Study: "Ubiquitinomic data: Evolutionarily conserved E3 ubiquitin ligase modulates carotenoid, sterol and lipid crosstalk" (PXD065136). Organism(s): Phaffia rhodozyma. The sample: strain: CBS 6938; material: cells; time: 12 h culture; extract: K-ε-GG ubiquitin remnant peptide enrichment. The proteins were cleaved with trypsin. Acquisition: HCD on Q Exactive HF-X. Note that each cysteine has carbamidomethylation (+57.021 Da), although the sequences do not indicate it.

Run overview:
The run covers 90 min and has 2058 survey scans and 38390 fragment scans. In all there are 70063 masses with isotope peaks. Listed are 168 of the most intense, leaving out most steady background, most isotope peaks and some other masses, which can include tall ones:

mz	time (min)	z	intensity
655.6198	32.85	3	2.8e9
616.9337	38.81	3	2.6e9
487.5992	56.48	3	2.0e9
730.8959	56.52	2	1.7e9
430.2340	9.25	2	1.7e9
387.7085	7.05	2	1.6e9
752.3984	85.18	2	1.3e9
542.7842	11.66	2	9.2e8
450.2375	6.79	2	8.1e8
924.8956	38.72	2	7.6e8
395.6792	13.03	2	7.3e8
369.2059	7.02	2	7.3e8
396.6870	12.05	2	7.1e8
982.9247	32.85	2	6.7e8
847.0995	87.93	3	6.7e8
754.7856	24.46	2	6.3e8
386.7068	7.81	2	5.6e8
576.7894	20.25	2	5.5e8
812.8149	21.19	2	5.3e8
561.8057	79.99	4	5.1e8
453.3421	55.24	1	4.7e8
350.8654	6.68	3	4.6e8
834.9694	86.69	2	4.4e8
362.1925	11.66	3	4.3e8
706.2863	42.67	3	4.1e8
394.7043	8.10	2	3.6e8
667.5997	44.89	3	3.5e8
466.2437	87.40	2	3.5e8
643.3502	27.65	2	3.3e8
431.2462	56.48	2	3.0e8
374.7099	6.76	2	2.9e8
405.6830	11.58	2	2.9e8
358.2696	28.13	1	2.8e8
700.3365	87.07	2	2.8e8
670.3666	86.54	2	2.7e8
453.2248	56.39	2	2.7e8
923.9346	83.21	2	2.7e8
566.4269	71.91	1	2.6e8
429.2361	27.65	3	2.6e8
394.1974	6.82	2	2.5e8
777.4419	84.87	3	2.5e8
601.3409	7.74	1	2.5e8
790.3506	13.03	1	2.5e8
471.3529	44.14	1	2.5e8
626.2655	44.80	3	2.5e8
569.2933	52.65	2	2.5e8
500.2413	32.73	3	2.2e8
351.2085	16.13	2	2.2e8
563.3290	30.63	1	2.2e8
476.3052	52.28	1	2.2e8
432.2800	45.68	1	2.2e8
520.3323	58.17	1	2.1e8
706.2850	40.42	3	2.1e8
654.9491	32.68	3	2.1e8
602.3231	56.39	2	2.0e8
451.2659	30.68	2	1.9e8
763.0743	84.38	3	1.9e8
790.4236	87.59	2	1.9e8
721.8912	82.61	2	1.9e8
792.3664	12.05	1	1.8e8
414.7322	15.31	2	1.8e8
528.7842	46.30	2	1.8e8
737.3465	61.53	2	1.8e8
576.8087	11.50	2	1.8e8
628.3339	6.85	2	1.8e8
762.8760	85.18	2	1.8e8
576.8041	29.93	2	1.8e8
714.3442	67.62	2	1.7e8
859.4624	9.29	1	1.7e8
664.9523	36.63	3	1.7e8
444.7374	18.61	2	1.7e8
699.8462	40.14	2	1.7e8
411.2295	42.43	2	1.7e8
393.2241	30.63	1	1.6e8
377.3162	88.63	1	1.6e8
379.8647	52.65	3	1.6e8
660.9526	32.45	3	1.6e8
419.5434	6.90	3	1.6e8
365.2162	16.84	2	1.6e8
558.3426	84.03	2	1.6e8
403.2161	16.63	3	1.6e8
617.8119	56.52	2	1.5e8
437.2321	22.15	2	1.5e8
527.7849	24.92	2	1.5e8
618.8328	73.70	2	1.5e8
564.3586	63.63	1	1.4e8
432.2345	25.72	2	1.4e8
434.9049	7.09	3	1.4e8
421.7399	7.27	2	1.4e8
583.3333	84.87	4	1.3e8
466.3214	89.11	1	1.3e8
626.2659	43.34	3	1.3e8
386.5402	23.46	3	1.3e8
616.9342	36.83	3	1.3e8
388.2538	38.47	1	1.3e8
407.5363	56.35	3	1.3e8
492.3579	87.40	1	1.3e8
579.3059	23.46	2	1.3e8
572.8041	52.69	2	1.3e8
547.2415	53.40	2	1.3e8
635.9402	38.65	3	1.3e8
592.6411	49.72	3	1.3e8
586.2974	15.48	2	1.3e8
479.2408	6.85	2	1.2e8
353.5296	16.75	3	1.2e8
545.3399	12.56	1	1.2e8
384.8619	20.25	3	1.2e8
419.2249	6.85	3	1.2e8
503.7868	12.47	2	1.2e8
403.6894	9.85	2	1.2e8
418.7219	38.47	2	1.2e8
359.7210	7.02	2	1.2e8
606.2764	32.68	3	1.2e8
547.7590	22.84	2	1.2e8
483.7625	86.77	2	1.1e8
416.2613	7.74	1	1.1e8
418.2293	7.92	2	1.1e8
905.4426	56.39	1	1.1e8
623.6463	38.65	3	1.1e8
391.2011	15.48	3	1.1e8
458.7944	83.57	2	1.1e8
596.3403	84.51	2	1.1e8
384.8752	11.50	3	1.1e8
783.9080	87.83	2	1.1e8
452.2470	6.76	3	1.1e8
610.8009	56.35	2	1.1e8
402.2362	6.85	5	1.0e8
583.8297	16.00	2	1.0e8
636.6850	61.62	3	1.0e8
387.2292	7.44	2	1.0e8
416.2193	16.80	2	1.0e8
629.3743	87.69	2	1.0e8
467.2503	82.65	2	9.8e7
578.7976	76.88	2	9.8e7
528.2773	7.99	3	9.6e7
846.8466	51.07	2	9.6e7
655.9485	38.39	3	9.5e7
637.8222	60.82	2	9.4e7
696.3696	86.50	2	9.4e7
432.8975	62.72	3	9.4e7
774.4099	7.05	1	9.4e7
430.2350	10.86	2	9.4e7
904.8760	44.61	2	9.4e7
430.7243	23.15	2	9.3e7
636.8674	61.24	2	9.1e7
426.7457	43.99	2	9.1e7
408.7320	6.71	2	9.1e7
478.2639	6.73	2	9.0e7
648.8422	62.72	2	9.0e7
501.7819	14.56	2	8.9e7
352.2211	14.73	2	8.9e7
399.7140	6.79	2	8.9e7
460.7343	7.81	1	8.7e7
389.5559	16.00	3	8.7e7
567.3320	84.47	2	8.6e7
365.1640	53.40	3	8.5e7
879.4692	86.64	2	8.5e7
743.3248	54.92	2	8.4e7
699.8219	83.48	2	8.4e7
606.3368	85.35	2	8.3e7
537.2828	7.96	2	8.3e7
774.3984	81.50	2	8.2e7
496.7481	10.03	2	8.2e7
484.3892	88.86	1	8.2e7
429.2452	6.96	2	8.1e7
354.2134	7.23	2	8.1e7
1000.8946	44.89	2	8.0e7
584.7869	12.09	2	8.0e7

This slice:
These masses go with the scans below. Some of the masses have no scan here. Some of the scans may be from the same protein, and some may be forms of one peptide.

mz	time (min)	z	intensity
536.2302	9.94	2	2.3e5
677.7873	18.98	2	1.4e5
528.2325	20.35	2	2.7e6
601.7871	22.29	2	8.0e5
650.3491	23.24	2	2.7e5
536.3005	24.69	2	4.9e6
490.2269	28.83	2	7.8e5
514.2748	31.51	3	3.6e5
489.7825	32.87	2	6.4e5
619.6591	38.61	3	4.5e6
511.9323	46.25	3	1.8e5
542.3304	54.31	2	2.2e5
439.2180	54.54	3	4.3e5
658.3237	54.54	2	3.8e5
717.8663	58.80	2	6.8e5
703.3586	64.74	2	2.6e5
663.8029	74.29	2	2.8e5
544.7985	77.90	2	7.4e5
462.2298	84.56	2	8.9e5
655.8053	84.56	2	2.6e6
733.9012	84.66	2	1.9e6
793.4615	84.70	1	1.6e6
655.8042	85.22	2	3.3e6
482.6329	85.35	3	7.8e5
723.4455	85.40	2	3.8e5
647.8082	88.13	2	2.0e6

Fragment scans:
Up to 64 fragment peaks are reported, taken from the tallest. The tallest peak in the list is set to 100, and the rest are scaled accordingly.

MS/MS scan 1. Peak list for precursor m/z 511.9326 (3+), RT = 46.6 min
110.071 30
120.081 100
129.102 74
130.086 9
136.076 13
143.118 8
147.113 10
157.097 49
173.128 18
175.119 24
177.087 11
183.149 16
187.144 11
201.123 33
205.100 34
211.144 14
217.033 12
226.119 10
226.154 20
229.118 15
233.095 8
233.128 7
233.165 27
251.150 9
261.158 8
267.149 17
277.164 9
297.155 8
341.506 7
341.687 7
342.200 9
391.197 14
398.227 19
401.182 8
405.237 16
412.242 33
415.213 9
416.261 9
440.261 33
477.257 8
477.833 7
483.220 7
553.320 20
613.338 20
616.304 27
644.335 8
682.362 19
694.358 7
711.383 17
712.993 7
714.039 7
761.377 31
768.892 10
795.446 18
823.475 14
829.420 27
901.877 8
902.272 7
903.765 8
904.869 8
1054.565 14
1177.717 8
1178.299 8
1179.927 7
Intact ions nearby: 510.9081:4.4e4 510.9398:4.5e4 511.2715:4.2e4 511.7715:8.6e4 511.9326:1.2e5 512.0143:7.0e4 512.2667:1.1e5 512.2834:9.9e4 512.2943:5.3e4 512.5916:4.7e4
Sequence: FFNGNPLKPGSNNK - tentative
Peak labels: 120.081: imm F, 129.102: y1-H2O, 616.304: y6, 267.149: a2, 1054.565: b10-H2O, 147.113: y1, 130.086: y1-NH3, 261.158: y2
Probable second peptide in the scan: DILEHAGIR, charge 2, m/z 512.28; its peaks: 175.119: y1, 229.118: b2, 342.200: b3, 416.261: y4, 553.320: y5, 682.362: y6, 795.446: y7

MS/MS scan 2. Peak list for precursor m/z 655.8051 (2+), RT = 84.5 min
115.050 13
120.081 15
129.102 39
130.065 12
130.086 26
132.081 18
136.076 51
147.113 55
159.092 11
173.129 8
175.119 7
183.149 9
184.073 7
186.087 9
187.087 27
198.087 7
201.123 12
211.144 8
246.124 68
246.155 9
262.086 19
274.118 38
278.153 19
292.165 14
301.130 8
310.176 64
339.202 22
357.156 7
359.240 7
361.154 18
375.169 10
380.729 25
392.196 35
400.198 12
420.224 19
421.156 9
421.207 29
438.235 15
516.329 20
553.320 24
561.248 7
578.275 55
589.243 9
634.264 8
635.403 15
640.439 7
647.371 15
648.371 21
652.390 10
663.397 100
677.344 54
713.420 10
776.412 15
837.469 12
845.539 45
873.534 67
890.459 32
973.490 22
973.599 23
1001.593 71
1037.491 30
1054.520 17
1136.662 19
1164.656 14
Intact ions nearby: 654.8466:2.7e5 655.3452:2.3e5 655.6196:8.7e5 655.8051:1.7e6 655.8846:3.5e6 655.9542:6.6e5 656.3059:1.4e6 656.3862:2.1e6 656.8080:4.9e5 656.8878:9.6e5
Sequence: SWM(+15.99)NVVWNMK - confident
Peak labels: 246.124: a2, 147.113: y1, 578.275: y4, 677.344: y5, 129.102: y1-H2O, 274.118: b2, 392.196: y3, 890.459: y7, 1037.491: y8, 130.086: y1-NH3, 973.490: y8-CH4SO, 278.153: y2, 361.154: internal-M(+15.99)NV, 776.412: y6, 400.198: internal-VWN, 159.092: imm W, 375.169: y3-NH3, 421.156: b3, 634.264: b5, 357.156: b3-CH4SO, 561.248: y4-NH3
Probable second peptide in the scan: GGAGSGGGSCYGCGQVGHLAR, charge 3, m/z 655.62; its peaks: 115.050: b2, 175.119: y1, 186.087: b3, 246.155: y2, 359.240: y3, 553.320: y5, 652.390: y6, 837.469: y8, 1054.520: y10

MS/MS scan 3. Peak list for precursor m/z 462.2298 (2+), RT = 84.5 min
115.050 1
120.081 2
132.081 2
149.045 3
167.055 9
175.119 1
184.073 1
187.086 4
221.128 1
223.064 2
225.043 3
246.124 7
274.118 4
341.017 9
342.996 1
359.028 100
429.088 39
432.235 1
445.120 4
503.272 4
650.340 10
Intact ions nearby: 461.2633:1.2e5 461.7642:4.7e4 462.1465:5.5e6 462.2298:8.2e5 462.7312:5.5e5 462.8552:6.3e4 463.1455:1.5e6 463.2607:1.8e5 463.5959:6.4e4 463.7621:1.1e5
Sequence: SWFAAWR - fairly confident
Peak labels: 650.340: y5, 246.124: a2, 274.118: b2, 503.272: y4, 120.081: imm F, 175.119: y1, 432.235: y3

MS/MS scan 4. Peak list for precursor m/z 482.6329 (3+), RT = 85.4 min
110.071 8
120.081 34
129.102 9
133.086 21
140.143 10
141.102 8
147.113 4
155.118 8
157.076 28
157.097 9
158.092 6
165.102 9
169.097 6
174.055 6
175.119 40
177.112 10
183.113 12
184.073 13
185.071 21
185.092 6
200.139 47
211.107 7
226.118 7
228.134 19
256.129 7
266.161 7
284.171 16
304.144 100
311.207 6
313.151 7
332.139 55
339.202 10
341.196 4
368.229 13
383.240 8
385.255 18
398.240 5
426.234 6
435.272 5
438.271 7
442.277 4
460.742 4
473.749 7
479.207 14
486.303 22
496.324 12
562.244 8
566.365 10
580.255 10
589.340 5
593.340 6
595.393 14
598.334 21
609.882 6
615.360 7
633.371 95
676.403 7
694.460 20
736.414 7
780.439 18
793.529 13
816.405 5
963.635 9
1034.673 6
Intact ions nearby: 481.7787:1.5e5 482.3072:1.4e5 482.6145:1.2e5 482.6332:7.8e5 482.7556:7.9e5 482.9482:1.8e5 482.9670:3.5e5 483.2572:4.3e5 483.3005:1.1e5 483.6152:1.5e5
Sequence: NLSPAGLVVVIVHK - confident
Peak labels: 200.139: a2, 694.460: y6, 228.134: b2, 284.171: y2, 595.393: y5, 793.529: y7, 496.324: y4, 566.365: y11²⁺, 339.202: internal-PAGL, 963.635: y9, 129.102: y1-H2O, 110.071: imm H, 383.240: y3, 266.161: y2-H2O, 226.118: internal-PAG, 211.107: b2-NH3, 438.271: internal-PAGLV, 313.151: internal-SPAG, 256.129: internal-SPA, 1034.673: y10, 609.882: y12²⁺, 147.113: y1

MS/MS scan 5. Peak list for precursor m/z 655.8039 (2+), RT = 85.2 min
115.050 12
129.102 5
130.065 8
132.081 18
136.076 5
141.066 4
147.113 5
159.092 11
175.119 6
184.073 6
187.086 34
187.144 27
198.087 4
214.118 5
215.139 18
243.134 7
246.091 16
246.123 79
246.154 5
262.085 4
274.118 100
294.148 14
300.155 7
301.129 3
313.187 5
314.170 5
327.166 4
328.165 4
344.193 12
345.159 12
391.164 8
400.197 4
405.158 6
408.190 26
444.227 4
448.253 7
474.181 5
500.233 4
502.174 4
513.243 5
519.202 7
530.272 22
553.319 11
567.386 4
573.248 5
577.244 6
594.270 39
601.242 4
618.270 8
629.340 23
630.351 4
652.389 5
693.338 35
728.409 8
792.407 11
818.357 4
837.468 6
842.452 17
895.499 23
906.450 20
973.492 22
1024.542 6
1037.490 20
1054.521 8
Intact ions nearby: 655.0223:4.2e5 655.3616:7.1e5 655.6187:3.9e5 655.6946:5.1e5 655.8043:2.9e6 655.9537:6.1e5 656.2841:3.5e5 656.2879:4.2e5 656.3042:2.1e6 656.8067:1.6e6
The same precursor as scan 2. A modification may sit on another residue here, which would move the fragments between the two sites. Recurring here: scan 2's b2, y1 and y8.
Sequence: SWMNVVWNM(+15.99)K - confident
Peak labels: 274.118: b2, 246.123: a2, 594.270: y4, 693.338: y5, 408.190: y3, 629.340: y5-CH4SO, 973.492: y8-CH4SO, 530.272: y4-CH4SO, 1037.490: y8, 906.450: y7, 842.452: y7-CH4SO, 246.091: internal-MN, 294.148: y2, 345.159: internal-MNV, 344.193: y3-CH4SO, 792.407: y6, 159.092: imm W, 391.164: y3-NH3, 728.409: y6-CH4SO, 618.270: b5, 519.202: b4, 577.244: y4-NH3, 405.158: b3, 313.187: internal-NVV, 214.118: internal-NV, 147.113: y1, 129.102: y1-H2O, 601.242: b5-NH3, 444.227: internal-MNVV, 262.085: internal-NM(+15.99), 502.174: b4-NH3, 400.197: internal-VWN, 301.129: internal-WN
Probable second peptide in the scan: GGAGSGGGSCYGCGQVGHLAR, charge 3, m/z 655.62; its peaks: 115.050: b2, 175.119: y1, 246.154: y2, 553.319: y5, 652.389: y6, 837.468: y8, 1054.521: y10

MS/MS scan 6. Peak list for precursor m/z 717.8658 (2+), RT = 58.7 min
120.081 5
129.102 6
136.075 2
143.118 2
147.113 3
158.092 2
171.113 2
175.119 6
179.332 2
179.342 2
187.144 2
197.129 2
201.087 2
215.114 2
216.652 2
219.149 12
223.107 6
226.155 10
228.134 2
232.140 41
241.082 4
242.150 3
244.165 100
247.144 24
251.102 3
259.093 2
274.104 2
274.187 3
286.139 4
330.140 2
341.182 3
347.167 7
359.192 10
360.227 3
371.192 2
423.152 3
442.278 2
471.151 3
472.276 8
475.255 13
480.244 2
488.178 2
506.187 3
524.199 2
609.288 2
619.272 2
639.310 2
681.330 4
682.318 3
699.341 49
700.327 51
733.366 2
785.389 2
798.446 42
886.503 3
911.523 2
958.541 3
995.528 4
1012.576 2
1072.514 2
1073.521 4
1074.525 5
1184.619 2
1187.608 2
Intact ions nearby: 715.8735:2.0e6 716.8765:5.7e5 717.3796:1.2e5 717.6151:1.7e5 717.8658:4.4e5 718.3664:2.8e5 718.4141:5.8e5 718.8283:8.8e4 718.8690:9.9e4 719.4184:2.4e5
Sequence: SYGDTIPSATPGLR - fairly confident
Peak labels: 798.446: y8, 223.107: a2, 175.119: y1, 423.152: b4, 251.102: b2, 506.187: b5-H2O, 911.523: y9, 136.075: imm Y, 442.278: y4, 158.092: y1-NH3, 524.199: b5, 1184.619: y12, 1012.576: y10, 619.272: b6-H2O

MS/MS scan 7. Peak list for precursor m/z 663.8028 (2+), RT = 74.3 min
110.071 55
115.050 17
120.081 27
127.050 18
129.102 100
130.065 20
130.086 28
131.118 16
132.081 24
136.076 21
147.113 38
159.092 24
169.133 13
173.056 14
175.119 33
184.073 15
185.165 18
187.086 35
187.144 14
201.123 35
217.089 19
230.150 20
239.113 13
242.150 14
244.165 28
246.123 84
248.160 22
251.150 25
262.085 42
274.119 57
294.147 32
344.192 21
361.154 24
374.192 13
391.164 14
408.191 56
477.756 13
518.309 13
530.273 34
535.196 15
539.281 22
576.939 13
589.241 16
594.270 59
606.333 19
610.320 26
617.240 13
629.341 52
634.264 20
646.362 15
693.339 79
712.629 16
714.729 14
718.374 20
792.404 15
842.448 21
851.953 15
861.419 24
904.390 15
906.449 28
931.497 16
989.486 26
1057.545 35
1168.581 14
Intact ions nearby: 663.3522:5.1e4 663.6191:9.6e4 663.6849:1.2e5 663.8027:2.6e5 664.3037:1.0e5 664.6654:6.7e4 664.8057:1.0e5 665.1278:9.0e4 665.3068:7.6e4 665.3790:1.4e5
Against scan 2, the neutral mass is about 16.00 Da heavier. The peaks in common include that scan's b2, b5 and y1. Shifted by that mass: scan 2's y2 to 294.147, y3 to 408.191, y4 to 594.270, y5 to 693.339, y6 to 792.404.
Sequence: SWM(+15.99)NVVWNM(+15.99)K - confident
Peak labels: 129.102: y1-H2O, 246.123: a2, 693.339: y5, 594.270: y4, 274.119: b2, 408.191: y3, 629.341: y5-CH4SO, 147.113: y1, 530.273: y4-CH4SO, 294.147: y2, 906.449: y7, 130.086: y1-NH3, 989.486: y8-CH4SO, 159.092: imm W, 361.154: internal-M(+15.99)NV, 344.192: y3-CH4SO, 842.448: y7-CH4SO, 634.264: b5, 230.150: y2-CH4SO, 535.196: b4, 792.404: y6, 391.164: y3-NH3, 617.240: b5-NH3

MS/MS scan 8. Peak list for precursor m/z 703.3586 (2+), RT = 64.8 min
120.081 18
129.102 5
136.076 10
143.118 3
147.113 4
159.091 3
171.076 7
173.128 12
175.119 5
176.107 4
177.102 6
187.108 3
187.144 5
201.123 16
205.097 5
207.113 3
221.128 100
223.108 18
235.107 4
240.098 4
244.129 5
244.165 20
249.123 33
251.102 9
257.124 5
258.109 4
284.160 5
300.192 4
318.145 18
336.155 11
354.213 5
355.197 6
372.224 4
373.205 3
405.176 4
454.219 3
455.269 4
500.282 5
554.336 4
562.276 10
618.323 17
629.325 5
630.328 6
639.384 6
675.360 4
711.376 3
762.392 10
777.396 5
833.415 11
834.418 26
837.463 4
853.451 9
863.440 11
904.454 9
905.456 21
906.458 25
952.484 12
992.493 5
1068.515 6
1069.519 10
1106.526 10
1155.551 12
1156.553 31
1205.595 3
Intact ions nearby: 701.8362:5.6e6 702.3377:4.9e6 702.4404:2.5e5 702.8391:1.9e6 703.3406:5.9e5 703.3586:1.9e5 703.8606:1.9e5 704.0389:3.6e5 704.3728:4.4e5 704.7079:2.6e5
Sequence: SLVNETSLGGMAAR - fairly confident
Peak labels: 201.123: b2, 173.128: a2, 863.440: y9, 562.276: y6, 1106.526: y11, 762.392: y8, 175.119: y1, 300.192: b3, 675.360: y7, 1205.595: y12

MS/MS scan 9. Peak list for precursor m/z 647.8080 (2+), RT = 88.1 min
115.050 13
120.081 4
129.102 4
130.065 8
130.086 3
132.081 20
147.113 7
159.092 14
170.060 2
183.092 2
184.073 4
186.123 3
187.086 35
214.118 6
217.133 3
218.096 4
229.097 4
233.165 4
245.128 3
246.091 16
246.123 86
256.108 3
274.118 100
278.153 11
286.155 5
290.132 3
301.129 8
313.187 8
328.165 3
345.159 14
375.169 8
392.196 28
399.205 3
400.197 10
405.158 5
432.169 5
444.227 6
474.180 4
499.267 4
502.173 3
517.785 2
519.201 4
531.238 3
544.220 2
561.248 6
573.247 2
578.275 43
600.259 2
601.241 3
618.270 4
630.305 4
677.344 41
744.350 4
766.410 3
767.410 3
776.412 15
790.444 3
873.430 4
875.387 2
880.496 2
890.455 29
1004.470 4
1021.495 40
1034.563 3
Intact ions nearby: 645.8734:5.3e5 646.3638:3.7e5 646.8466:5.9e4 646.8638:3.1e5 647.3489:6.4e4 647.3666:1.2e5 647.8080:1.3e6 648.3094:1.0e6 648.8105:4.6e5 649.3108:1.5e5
Relative to scan 5, this peptide measures about 15.99 Da lighter. Recurring here: that scan's b2, b3, b4, b5 and y1. Shifted by that mass: that scan's y2 to 278.153, y3 to 392.196, y4 to 578.275, y5 to 677.344, y6 to 776.412.
Sequence: SWMNVVWNMK - confident
Peak labels: 274.118: b2, 246.123: a2, 578.275: y4, 677.344: y5, 1021.495: y8, 890.455: y7, 392.196: y3, 246.091: internal-MN, 776.412: y6, 345.159: internal-MNV, 159.092: imm W, 278.153: y2, 400.197: internal-VWN, 375.169: y3-NH3, 301.129: internal-WN, 313.187: internal-NVV, 147.113: y1, 561.248: y4-NH3, 444.227: internal-MNVV, 214.118: internal-NV, 405.158: b3, 432.169: internal-WMN, 286.155: internal-VW, 1004.470: y8-NH3, 618.270: b5, 873.430: y7-NH3, 129.102: y1-H2O, 499.267: internal-NVVW, 519.201: b4, 218.096: internal-MN-CO, 256.108: b2-H2O, 130.086: y1-NH3, 531.238: internal-WMNV, 601.241: b5-NH3, 186.123: internal-NV-CO, 502.173: b4-NH3, 600.259: b5-H2O

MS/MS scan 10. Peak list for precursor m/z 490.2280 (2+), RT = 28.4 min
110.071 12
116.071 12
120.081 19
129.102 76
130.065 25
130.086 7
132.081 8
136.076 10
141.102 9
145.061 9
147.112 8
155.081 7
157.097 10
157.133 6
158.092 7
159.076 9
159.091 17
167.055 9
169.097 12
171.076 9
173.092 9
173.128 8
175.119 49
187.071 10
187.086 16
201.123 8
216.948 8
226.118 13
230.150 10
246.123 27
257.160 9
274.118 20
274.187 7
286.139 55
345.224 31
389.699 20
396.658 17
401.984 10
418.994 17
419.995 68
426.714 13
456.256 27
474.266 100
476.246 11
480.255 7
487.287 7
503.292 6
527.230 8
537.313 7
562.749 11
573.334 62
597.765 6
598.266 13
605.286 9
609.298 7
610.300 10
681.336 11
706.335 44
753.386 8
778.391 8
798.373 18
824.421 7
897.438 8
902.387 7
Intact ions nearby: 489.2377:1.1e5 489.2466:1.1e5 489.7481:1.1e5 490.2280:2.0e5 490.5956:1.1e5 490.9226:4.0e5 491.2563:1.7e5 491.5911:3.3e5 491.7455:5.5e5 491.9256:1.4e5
Sequence: SWTEEATR - leaning
Peak labels: 175.119: y1, 706.335: y6, 246.123: a2, 274.118: b2, 159.091: imm W, 476.246: y4, 605.286: y5, 158.092: y1-NH3

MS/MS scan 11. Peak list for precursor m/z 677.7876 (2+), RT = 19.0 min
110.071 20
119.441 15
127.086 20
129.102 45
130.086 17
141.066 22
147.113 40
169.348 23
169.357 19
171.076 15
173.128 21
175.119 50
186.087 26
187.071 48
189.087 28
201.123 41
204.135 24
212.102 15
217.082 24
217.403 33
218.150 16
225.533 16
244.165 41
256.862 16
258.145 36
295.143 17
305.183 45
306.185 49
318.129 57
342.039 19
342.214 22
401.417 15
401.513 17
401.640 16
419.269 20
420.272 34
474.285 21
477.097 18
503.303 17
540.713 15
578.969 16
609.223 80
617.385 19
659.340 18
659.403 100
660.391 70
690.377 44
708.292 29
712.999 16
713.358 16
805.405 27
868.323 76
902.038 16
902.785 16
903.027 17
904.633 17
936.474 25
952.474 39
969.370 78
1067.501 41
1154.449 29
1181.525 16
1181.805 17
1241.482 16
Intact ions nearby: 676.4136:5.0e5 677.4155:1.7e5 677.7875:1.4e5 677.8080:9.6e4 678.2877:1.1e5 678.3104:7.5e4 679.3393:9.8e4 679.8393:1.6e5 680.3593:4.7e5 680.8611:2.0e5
Sequence: LSGQTCVCCNR - confident
Peak labels: 609.223: y4, 969.370: y7, 868.323: y6, 175.119: y1, 201.123: b2, 258.145: b3, 708.292: y5, 1154.449: y9, 173.128: a2, 1241.482: y10

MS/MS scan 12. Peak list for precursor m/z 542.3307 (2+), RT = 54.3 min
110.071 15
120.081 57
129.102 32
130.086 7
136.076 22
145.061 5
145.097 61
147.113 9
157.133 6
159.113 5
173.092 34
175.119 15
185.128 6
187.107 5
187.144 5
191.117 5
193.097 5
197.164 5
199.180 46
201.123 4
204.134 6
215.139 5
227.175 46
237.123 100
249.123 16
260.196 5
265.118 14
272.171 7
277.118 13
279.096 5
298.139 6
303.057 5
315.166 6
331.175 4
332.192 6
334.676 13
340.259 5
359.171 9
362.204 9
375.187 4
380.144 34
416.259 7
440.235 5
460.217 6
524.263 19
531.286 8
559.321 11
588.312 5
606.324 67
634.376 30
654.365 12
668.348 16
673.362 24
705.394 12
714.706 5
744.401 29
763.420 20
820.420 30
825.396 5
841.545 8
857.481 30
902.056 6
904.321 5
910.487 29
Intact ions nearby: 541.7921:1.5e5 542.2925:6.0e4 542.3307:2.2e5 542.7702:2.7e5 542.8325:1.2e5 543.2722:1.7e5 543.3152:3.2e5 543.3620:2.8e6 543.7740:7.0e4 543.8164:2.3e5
Sequence: LLLANGGLQGK - confident
Peak labels: 199.180: a2, 227.175: b2, 129.102: y1-H2O, 857.481: y9, 744.401: y8, 673.362: y7, 559.321: y6, 147.113: y1, 130.086: y1-NH3, 332.192: y3, 204.134: y2, 315.166: y3-NH3, 340.259: b3, 187.107: y2-NH3
Probable second peptide in the scan: TYDVPFNTK, charge 2, m/z 542.77; its peaks: 265.118: b2, 362.204: y3, 380.144: b3, 606.324: y5, 705.394: y6, 820.420: y7

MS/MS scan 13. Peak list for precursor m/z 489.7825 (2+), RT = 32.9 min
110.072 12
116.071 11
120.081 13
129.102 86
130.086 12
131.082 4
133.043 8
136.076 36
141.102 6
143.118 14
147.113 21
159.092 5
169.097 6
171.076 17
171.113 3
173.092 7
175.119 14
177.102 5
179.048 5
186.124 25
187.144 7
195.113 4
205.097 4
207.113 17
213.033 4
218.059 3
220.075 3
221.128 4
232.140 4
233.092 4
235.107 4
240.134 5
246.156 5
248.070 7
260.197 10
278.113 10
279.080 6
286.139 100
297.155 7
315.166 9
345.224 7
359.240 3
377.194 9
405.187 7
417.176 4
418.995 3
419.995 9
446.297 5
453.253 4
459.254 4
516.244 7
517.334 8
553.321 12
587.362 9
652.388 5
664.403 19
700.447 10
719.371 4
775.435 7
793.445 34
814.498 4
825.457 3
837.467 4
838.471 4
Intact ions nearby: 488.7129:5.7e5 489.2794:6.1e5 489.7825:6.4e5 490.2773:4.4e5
Sequence: GKEFASVIK - confident
Peak labels: 129.102: y1-H2O, 793.445: y7, 186.124: b2, 147.113: y1, 664.403: y6, 120.081: imm F, 130.086: y1-NH3, 260.197: y2, 315.166: b3, 517.334: y5, 516.244: b5-NH3, 775.435: y7-H2O, 297.155: b3-H2O, 169.097: b2-NH3, 446.297: y4, 719.371: b7

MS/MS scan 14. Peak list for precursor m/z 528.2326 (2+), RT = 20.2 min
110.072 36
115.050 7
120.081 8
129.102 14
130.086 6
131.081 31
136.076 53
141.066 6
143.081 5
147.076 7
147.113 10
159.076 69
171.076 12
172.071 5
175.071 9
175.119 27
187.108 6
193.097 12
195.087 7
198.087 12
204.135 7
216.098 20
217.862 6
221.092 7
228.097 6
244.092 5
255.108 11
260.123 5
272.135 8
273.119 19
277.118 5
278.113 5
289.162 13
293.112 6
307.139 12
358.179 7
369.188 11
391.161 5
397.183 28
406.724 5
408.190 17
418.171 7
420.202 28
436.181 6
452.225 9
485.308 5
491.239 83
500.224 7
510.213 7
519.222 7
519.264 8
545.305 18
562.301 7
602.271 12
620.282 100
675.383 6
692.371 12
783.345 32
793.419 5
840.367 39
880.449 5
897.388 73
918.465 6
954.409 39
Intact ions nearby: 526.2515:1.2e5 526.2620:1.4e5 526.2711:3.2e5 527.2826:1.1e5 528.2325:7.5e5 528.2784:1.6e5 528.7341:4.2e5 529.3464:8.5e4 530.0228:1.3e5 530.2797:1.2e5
Sequence: TGGGYEAMNR - confident
Peak labels: 620.282: y5, 491.239: y4, 897.388: y8, 159.076: b2, 136.076: imm Y, 954.409: y9, 840.367: y7, 783.345: y6, 131.081: a2, 420.202: y3, 175.119: y1, 216.098: b3, 273.119: b4, 408.190: a5, 289.162: y2, 193.097: internal-GY-CO, 198.087: b3-H2O, 602.271: y5-H2O, 255.108: b4-H2O, 272.135: y2-NH3, 418.171: b5-H2O, 115.050: internal-GG, 519.222: precursor-H2O²⁺, 221.092: internal-GY, 293.112: internal-YE, 141.066: b2-H2O, 436.181: b5, 172.071: internal-GGG, 278.113: internal-GGY

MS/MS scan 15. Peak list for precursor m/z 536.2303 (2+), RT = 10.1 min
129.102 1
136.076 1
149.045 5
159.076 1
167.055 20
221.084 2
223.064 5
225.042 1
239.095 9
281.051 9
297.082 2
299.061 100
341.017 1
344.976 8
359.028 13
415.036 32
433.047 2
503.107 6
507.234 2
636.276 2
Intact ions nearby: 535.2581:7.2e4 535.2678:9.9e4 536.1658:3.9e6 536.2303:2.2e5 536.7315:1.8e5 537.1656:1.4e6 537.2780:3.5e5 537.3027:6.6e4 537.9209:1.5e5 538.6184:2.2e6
Relative to scan 14, the neutral mass is about 16.00 Da heavier. Shared peaks include that scan's b2. Shifted by that mass: scan 14's y4 to 507.234, y5 to 636.276.
Sequence: TGGGYEAM(+15.99)NR - fairly confident
Peak labels: 636.276: y5, 507.234: y4, 159.076: b2, 136.076: imm Y

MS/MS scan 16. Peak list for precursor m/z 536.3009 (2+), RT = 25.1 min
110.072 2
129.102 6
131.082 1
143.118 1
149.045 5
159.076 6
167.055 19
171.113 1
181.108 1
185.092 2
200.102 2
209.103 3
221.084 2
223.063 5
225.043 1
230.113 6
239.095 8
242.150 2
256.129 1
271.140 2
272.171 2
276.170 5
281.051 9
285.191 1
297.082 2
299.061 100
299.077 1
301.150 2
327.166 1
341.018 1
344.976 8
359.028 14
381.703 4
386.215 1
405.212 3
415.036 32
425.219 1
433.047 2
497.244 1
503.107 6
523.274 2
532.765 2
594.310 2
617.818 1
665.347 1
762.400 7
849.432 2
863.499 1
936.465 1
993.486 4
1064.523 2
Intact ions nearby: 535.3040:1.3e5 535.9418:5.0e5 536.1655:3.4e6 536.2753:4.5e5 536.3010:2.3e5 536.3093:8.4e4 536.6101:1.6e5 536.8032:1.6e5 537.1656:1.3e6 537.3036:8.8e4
Sequence: HALIYAGAQK - tentative
Peak labels: 129.102: y1-H2O, 209.103: b2, 110.072: imm H, 863.499: y8, 181.108: a2
Probable second peptide in the scan: TGAAAGLAGSSPAAHNPR, charge 3, m/z 535.94; its peaks: 159.076: b2, 230.113: b3, 272.171: y2, 301.150: b4, 386.215: y3, 523.274: y4, 594.310: y5, 665.347: y6, 762.400: y7, 849.432: y8, 936.465: y9, 993.486: y10, 1064.523: y11

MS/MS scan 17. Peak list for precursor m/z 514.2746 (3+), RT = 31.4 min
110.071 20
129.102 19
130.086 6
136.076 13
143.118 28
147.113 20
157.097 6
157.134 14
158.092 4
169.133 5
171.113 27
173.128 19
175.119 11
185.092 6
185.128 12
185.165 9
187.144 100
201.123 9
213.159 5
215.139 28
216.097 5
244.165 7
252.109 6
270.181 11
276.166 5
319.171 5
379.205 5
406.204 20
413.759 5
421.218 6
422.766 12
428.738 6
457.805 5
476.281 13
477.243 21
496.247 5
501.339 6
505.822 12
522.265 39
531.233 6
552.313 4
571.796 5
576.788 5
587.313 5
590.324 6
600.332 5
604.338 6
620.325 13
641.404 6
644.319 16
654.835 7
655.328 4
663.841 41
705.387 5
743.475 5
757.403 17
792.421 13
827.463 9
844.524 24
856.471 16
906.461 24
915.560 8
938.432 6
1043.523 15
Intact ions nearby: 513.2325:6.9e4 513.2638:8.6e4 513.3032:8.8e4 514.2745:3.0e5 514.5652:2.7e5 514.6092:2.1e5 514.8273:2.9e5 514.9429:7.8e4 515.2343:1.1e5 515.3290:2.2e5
Sequence: TLSPVHNSTQSLTR - confident
Peak labels: 187.144: a2, 663.841: y12²⁺, 522.265: y9²⁺, 215.139: b2, 906.461: y8, 110.071: imm H, 173.128: internal-LS-CO, 1043.523: y9, 620.325: y11²⁺, 476.281: y4, 792.421: y7, 175.119: y1, 201.123: internal-LS, 654.835: y12-H2O²⁺, 421.218: internal-SPVH, 185.092: internal-SP, 157.097: internal-SP-CO, 604.338: y5, 252.109: internal-HN, 587.313: y5-NH3, 276.166: y2, 216.097: internal-QS, 705.387: y6, 571.796: y10²⁺, 576.788: b11²⁺, 655.328: y12-NH3²⁺, 158.092: y1-NH3
Probable second peptide in the scan: AVVLLCSHK, charge 2, m/z 513.79; its peaks: 147.113: y1, 171.113: b2, 270.181: b3, 531.233: y4, 644.319: y5, 757.403: y6, 856.471: y7

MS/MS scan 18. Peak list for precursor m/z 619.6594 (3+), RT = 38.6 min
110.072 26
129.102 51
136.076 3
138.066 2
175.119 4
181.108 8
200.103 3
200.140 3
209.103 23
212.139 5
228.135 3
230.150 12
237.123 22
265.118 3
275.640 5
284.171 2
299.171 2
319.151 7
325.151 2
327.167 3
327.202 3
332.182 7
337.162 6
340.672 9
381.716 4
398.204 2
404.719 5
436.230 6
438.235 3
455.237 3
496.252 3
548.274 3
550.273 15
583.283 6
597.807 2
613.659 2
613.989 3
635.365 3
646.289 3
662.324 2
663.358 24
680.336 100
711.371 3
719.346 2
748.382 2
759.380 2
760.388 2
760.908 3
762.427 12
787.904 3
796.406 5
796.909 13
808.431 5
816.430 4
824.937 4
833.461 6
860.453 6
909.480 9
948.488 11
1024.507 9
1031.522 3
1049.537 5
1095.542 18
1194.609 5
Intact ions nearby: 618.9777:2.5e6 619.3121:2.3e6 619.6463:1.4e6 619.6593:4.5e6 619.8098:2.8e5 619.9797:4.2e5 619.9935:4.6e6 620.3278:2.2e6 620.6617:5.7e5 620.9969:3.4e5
Sequence: HAQVNLVADTKPSGYTR - confident
Peak labels: 680.336: y6, 110.072: imm H, 663.358: b6, 209.103: b2, 237.123: internal-YT-CO, 1095.542: y10, 550.273: b5, 762.427: b7, 230.150: internal-TK, 948.488: b9, 340.672: y6²⁺, 1024.507: y9, 909.480: y8, 181.108: a2, 332.182: b6²⁺, 319.151: b3-H2O, 583.283: y5, 436.230: b4, 337.162: b3, 833.461: b8, 860.453: y16²⁺, 212.139: internal-TK-H2O, 808.431: y7, 1049.537: b10, 1194.609: y11, 275.640: b5²⁺, 404.719: y7²⁺, 175.119: y1, 824.937: y15²⁺, 381.716: b7²⁺, 816.430: b8-NH3, 760.908: y14²⁺, 327.202: internal-VNL, 136.076: imm Y, 200.103: internal-AQ, 613.989: precursor-NH3³⁺, 635.365: a6, 548.274: y10²⁺, 711.371: y13²⁺, 1031.522: b10-H2O, 228.135: internal-QV, 496.252: y4, 200.140: internal-QV-CO, 265.118: internal-YT, 613.659: precursor-H2O³⁺, 662.324: y6-H2O, 597.807: y11²⁺, 299.171: internal-AQV

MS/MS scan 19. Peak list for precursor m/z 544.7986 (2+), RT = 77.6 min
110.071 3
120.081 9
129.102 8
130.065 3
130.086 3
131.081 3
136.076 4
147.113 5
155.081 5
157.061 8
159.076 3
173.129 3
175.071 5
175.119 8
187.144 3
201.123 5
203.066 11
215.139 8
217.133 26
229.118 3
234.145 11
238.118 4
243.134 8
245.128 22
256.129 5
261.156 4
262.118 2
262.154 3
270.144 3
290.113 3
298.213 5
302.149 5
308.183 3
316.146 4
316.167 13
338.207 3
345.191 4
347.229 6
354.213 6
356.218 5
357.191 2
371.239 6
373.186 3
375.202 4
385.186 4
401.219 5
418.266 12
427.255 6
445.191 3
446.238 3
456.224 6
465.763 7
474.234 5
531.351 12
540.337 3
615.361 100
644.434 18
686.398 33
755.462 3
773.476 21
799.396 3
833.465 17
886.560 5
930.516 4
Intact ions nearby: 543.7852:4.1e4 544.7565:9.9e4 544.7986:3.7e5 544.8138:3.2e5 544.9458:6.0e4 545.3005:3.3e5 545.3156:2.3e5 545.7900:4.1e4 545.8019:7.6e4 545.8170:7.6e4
Sequence: TGPFAPFPVR - confident
Peak labels: 615.361: y5, 686.398: y6, 217.133: internal-PF-CO, 245.128: internal-PF, 833.465: y7, 316.167: internal-PFA, 120.081: imm F, 175.119: y1, 465.763: y8²⁺, 456.224: b5-H2O, 354.213: y3-NH3, 371.239: y3, 474.234: b5, 155.081: internal-GP, 256.129: b3, 302.149: internal-GPF, 930.516: y8, 385.186: b4-H2O, 238.118: b3-H2O, 159.076: b2, 308.183: y5²⁺, 131.081: a2, 446.238: a5, 373.186: internal-GPFA
Probable second peptide in the scan: SDIELIALSK, charge 2, m/z 544.81; its peaks: 147.113: y1, 203.066: b2, 234.145: y2, 347.229: y3, 418.266: y4, 445.191: b4, 531.351: y5, 644.434: y6, 773.476: y7, 886.560: y8

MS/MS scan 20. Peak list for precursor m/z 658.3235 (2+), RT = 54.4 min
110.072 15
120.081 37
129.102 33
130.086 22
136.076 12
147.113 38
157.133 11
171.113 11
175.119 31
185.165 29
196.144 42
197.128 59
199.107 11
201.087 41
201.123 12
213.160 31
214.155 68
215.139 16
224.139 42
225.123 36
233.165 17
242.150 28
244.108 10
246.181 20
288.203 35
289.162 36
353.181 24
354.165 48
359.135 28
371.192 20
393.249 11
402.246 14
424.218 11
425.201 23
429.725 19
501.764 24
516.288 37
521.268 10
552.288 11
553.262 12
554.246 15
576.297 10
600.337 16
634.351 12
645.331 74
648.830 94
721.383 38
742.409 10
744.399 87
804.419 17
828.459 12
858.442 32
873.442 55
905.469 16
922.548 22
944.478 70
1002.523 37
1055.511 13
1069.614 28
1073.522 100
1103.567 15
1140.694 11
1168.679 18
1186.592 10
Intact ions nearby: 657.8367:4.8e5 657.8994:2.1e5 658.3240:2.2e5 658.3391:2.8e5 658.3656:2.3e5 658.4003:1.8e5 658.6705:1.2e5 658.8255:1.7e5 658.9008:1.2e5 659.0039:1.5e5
Sequence: GWDVHSLSTSAR - fairly confident
Peak labels: 721.383: y7, 858.442: y8, 175.119: y1, 359.135: b3, 429.725: y8²⁺, 110.072: imm H, 1055.511: y10-NH3, 634.351: y6, 521.268: y5, 244.108: b2
Probable second peptide in the scan: QLEAEVENIGGR, charge 2, m/z 657.84; its peaks: 242.150: b2, 289.162: y3, 371.192: b3, 402.246: y4, 516.288: y5, 645.331: y6, 744.399: y7, 873.442: y8, 944.478: y9, 1073.522: y10

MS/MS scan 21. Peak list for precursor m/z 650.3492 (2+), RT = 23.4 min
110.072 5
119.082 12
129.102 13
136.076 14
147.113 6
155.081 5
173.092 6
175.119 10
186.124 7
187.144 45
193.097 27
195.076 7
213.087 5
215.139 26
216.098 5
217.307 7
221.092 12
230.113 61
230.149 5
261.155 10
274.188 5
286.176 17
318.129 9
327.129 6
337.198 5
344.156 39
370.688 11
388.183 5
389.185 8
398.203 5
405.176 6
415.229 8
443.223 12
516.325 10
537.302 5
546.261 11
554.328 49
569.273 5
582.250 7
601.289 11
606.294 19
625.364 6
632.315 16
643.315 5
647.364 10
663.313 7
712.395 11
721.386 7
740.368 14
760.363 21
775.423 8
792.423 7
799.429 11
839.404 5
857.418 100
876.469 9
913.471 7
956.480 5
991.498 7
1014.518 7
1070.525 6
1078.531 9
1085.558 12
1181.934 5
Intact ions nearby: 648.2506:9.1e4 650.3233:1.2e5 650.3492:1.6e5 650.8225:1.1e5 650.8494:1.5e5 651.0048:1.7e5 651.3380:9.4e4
Sequence: TLATNSSAPPVNK - confident
Peak labels: 554.328: y5, 187.144: a2, 215.139: b2, 286.176: b3, 129.102: y1-H2O, 1085.558: y11, 799.429: y8, 712.395: y7, 261.155: y2, 913.471: y9, 1014.518: y10, 625.364: y6, 147.113: y1, 537.302: y5-NH3

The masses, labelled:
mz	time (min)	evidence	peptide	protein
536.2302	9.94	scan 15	TGGGYEAM(+15.99)NR	Predicted oxidoreductase (A0A0F7SIY2)
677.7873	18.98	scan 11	LSGQTCVCCNR	Succinate-semialdehyde dehydrogenase, mitochondrial (A0A0F7SP90)
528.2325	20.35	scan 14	TGGGYEAMNR	Predicted oxidoreductase (A0A0F7SIY2)
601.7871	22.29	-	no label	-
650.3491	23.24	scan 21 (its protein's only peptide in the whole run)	TLATNSSAPPVNK	Kinase-like protein (A0A0F7SXN1) (rests on one peptide)
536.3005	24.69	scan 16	HALIYAGAQK (uncertain)	phosphoserine transaminase (A0A0F7SVW7), if the peptide is right
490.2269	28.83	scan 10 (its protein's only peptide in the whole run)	SWTEEATR (uncertain)	RAB proteins geranylgeranyltransferase component A (RAB escort protein) (A0A0F7SMS6), if the peptide is right (rests on one peptide)
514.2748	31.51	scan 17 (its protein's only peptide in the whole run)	TLSPVHNSTQSLTR	Exocyst complex protein EXO70 (A0A0F7SSU2) (rests on one peptide)
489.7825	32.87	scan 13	GKEFASVIK	phosphoserine transaminase (A0A0F7SVW7)
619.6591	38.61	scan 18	HAQVNLVADTKPSGYTR	phosphoserine transaminase (A0A0F7SVW7)
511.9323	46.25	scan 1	FFNGNPLKPGSNNK (uncertain)	Predicted oxidoreductase (A0A0F7SIY2), if the peptide is right
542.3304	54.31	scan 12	LLLANGGLQGK	phosphoserine transaminase (A0A0F7SVW7)
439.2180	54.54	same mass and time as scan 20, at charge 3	GWDVHSLSTSAR	Predicted oxidoreductase (A0A0F7SIY2)
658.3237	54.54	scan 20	GWDVHSLSTSAR	Predicted oxidoreductase (A0A0F7SIY2)
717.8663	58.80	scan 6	SYGDTIPSATPGLR	Succinate-semialdehyde dehydrogenase, mitochondrial (A0A0F7SP90)
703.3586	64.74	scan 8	SLVNETSLGGMAAR	Predicted oxidoreductase (A0A0F7SIY2)
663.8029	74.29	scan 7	SWM(+15.99)NVVWNM(+15.99)K	phosphoserine transaminase (A0A0F7SVW7)
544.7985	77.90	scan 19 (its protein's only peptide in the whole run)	TGPFAPFPVR	Protein phosphatase 2A regulatory subunit A and related proteins (A0A0F7SQ24) (rests on one peptide)
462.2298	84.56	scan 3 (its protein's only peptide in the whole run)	SWFAAWR	Peptidase M48 (A0A0F7SFY1) (rests on one peptide)
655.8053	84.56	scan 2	SWM(+15.99)NVVWNMK	phosphoserine transaminase (A0A0F7SVW7)
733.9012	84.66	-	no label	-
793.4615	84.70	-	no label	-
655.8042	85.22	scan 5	SWMNVVWNM(+15.99)K	phosphoserine transaminase (A0A0F7SVW7)
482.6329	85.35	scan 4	NLSPAGLVVVIVHK	phosphoserine transaminase (A0A0F7SVW7)
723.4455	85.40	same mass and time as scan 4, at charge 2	NLSPAGLVVVIVHK	phosphoserine transaminase (A0A0F7SVW7)
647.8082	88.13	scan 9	SWMNVVWNMK	phosphoserine transaminase (A0A0F7SVW7)

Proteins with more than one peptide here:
- Scans 2, 4, 5, 7, 9, 12, 13 and 18: 5 peptides of phosphoserine transaminase (A0A0F7SVW7, Phaffia rhodozyma). These scans cover residues 46-54, 131-147, 228-241, 288-298 and 329-338 of its 397 residues. Scan 16 may belong here too.
- Scans 6 and 11: 2 peptides of Succinate-semialdehyde dehydrogenase, mitochondrial (A0A0F7SP90, Phaffia rhodozyma). These scans cover residues 162-175 and 322-332 of its 523 residues.
- Scans 8, 14, 15 and 20: 3 peptides of Predicted oxidoreductase (A0A0F7SIY2, Phaffia rhodozyma). These scans cover residues 27-38, 91-104 and 125-134 of its 320 residues. Scan 1 may belong here too.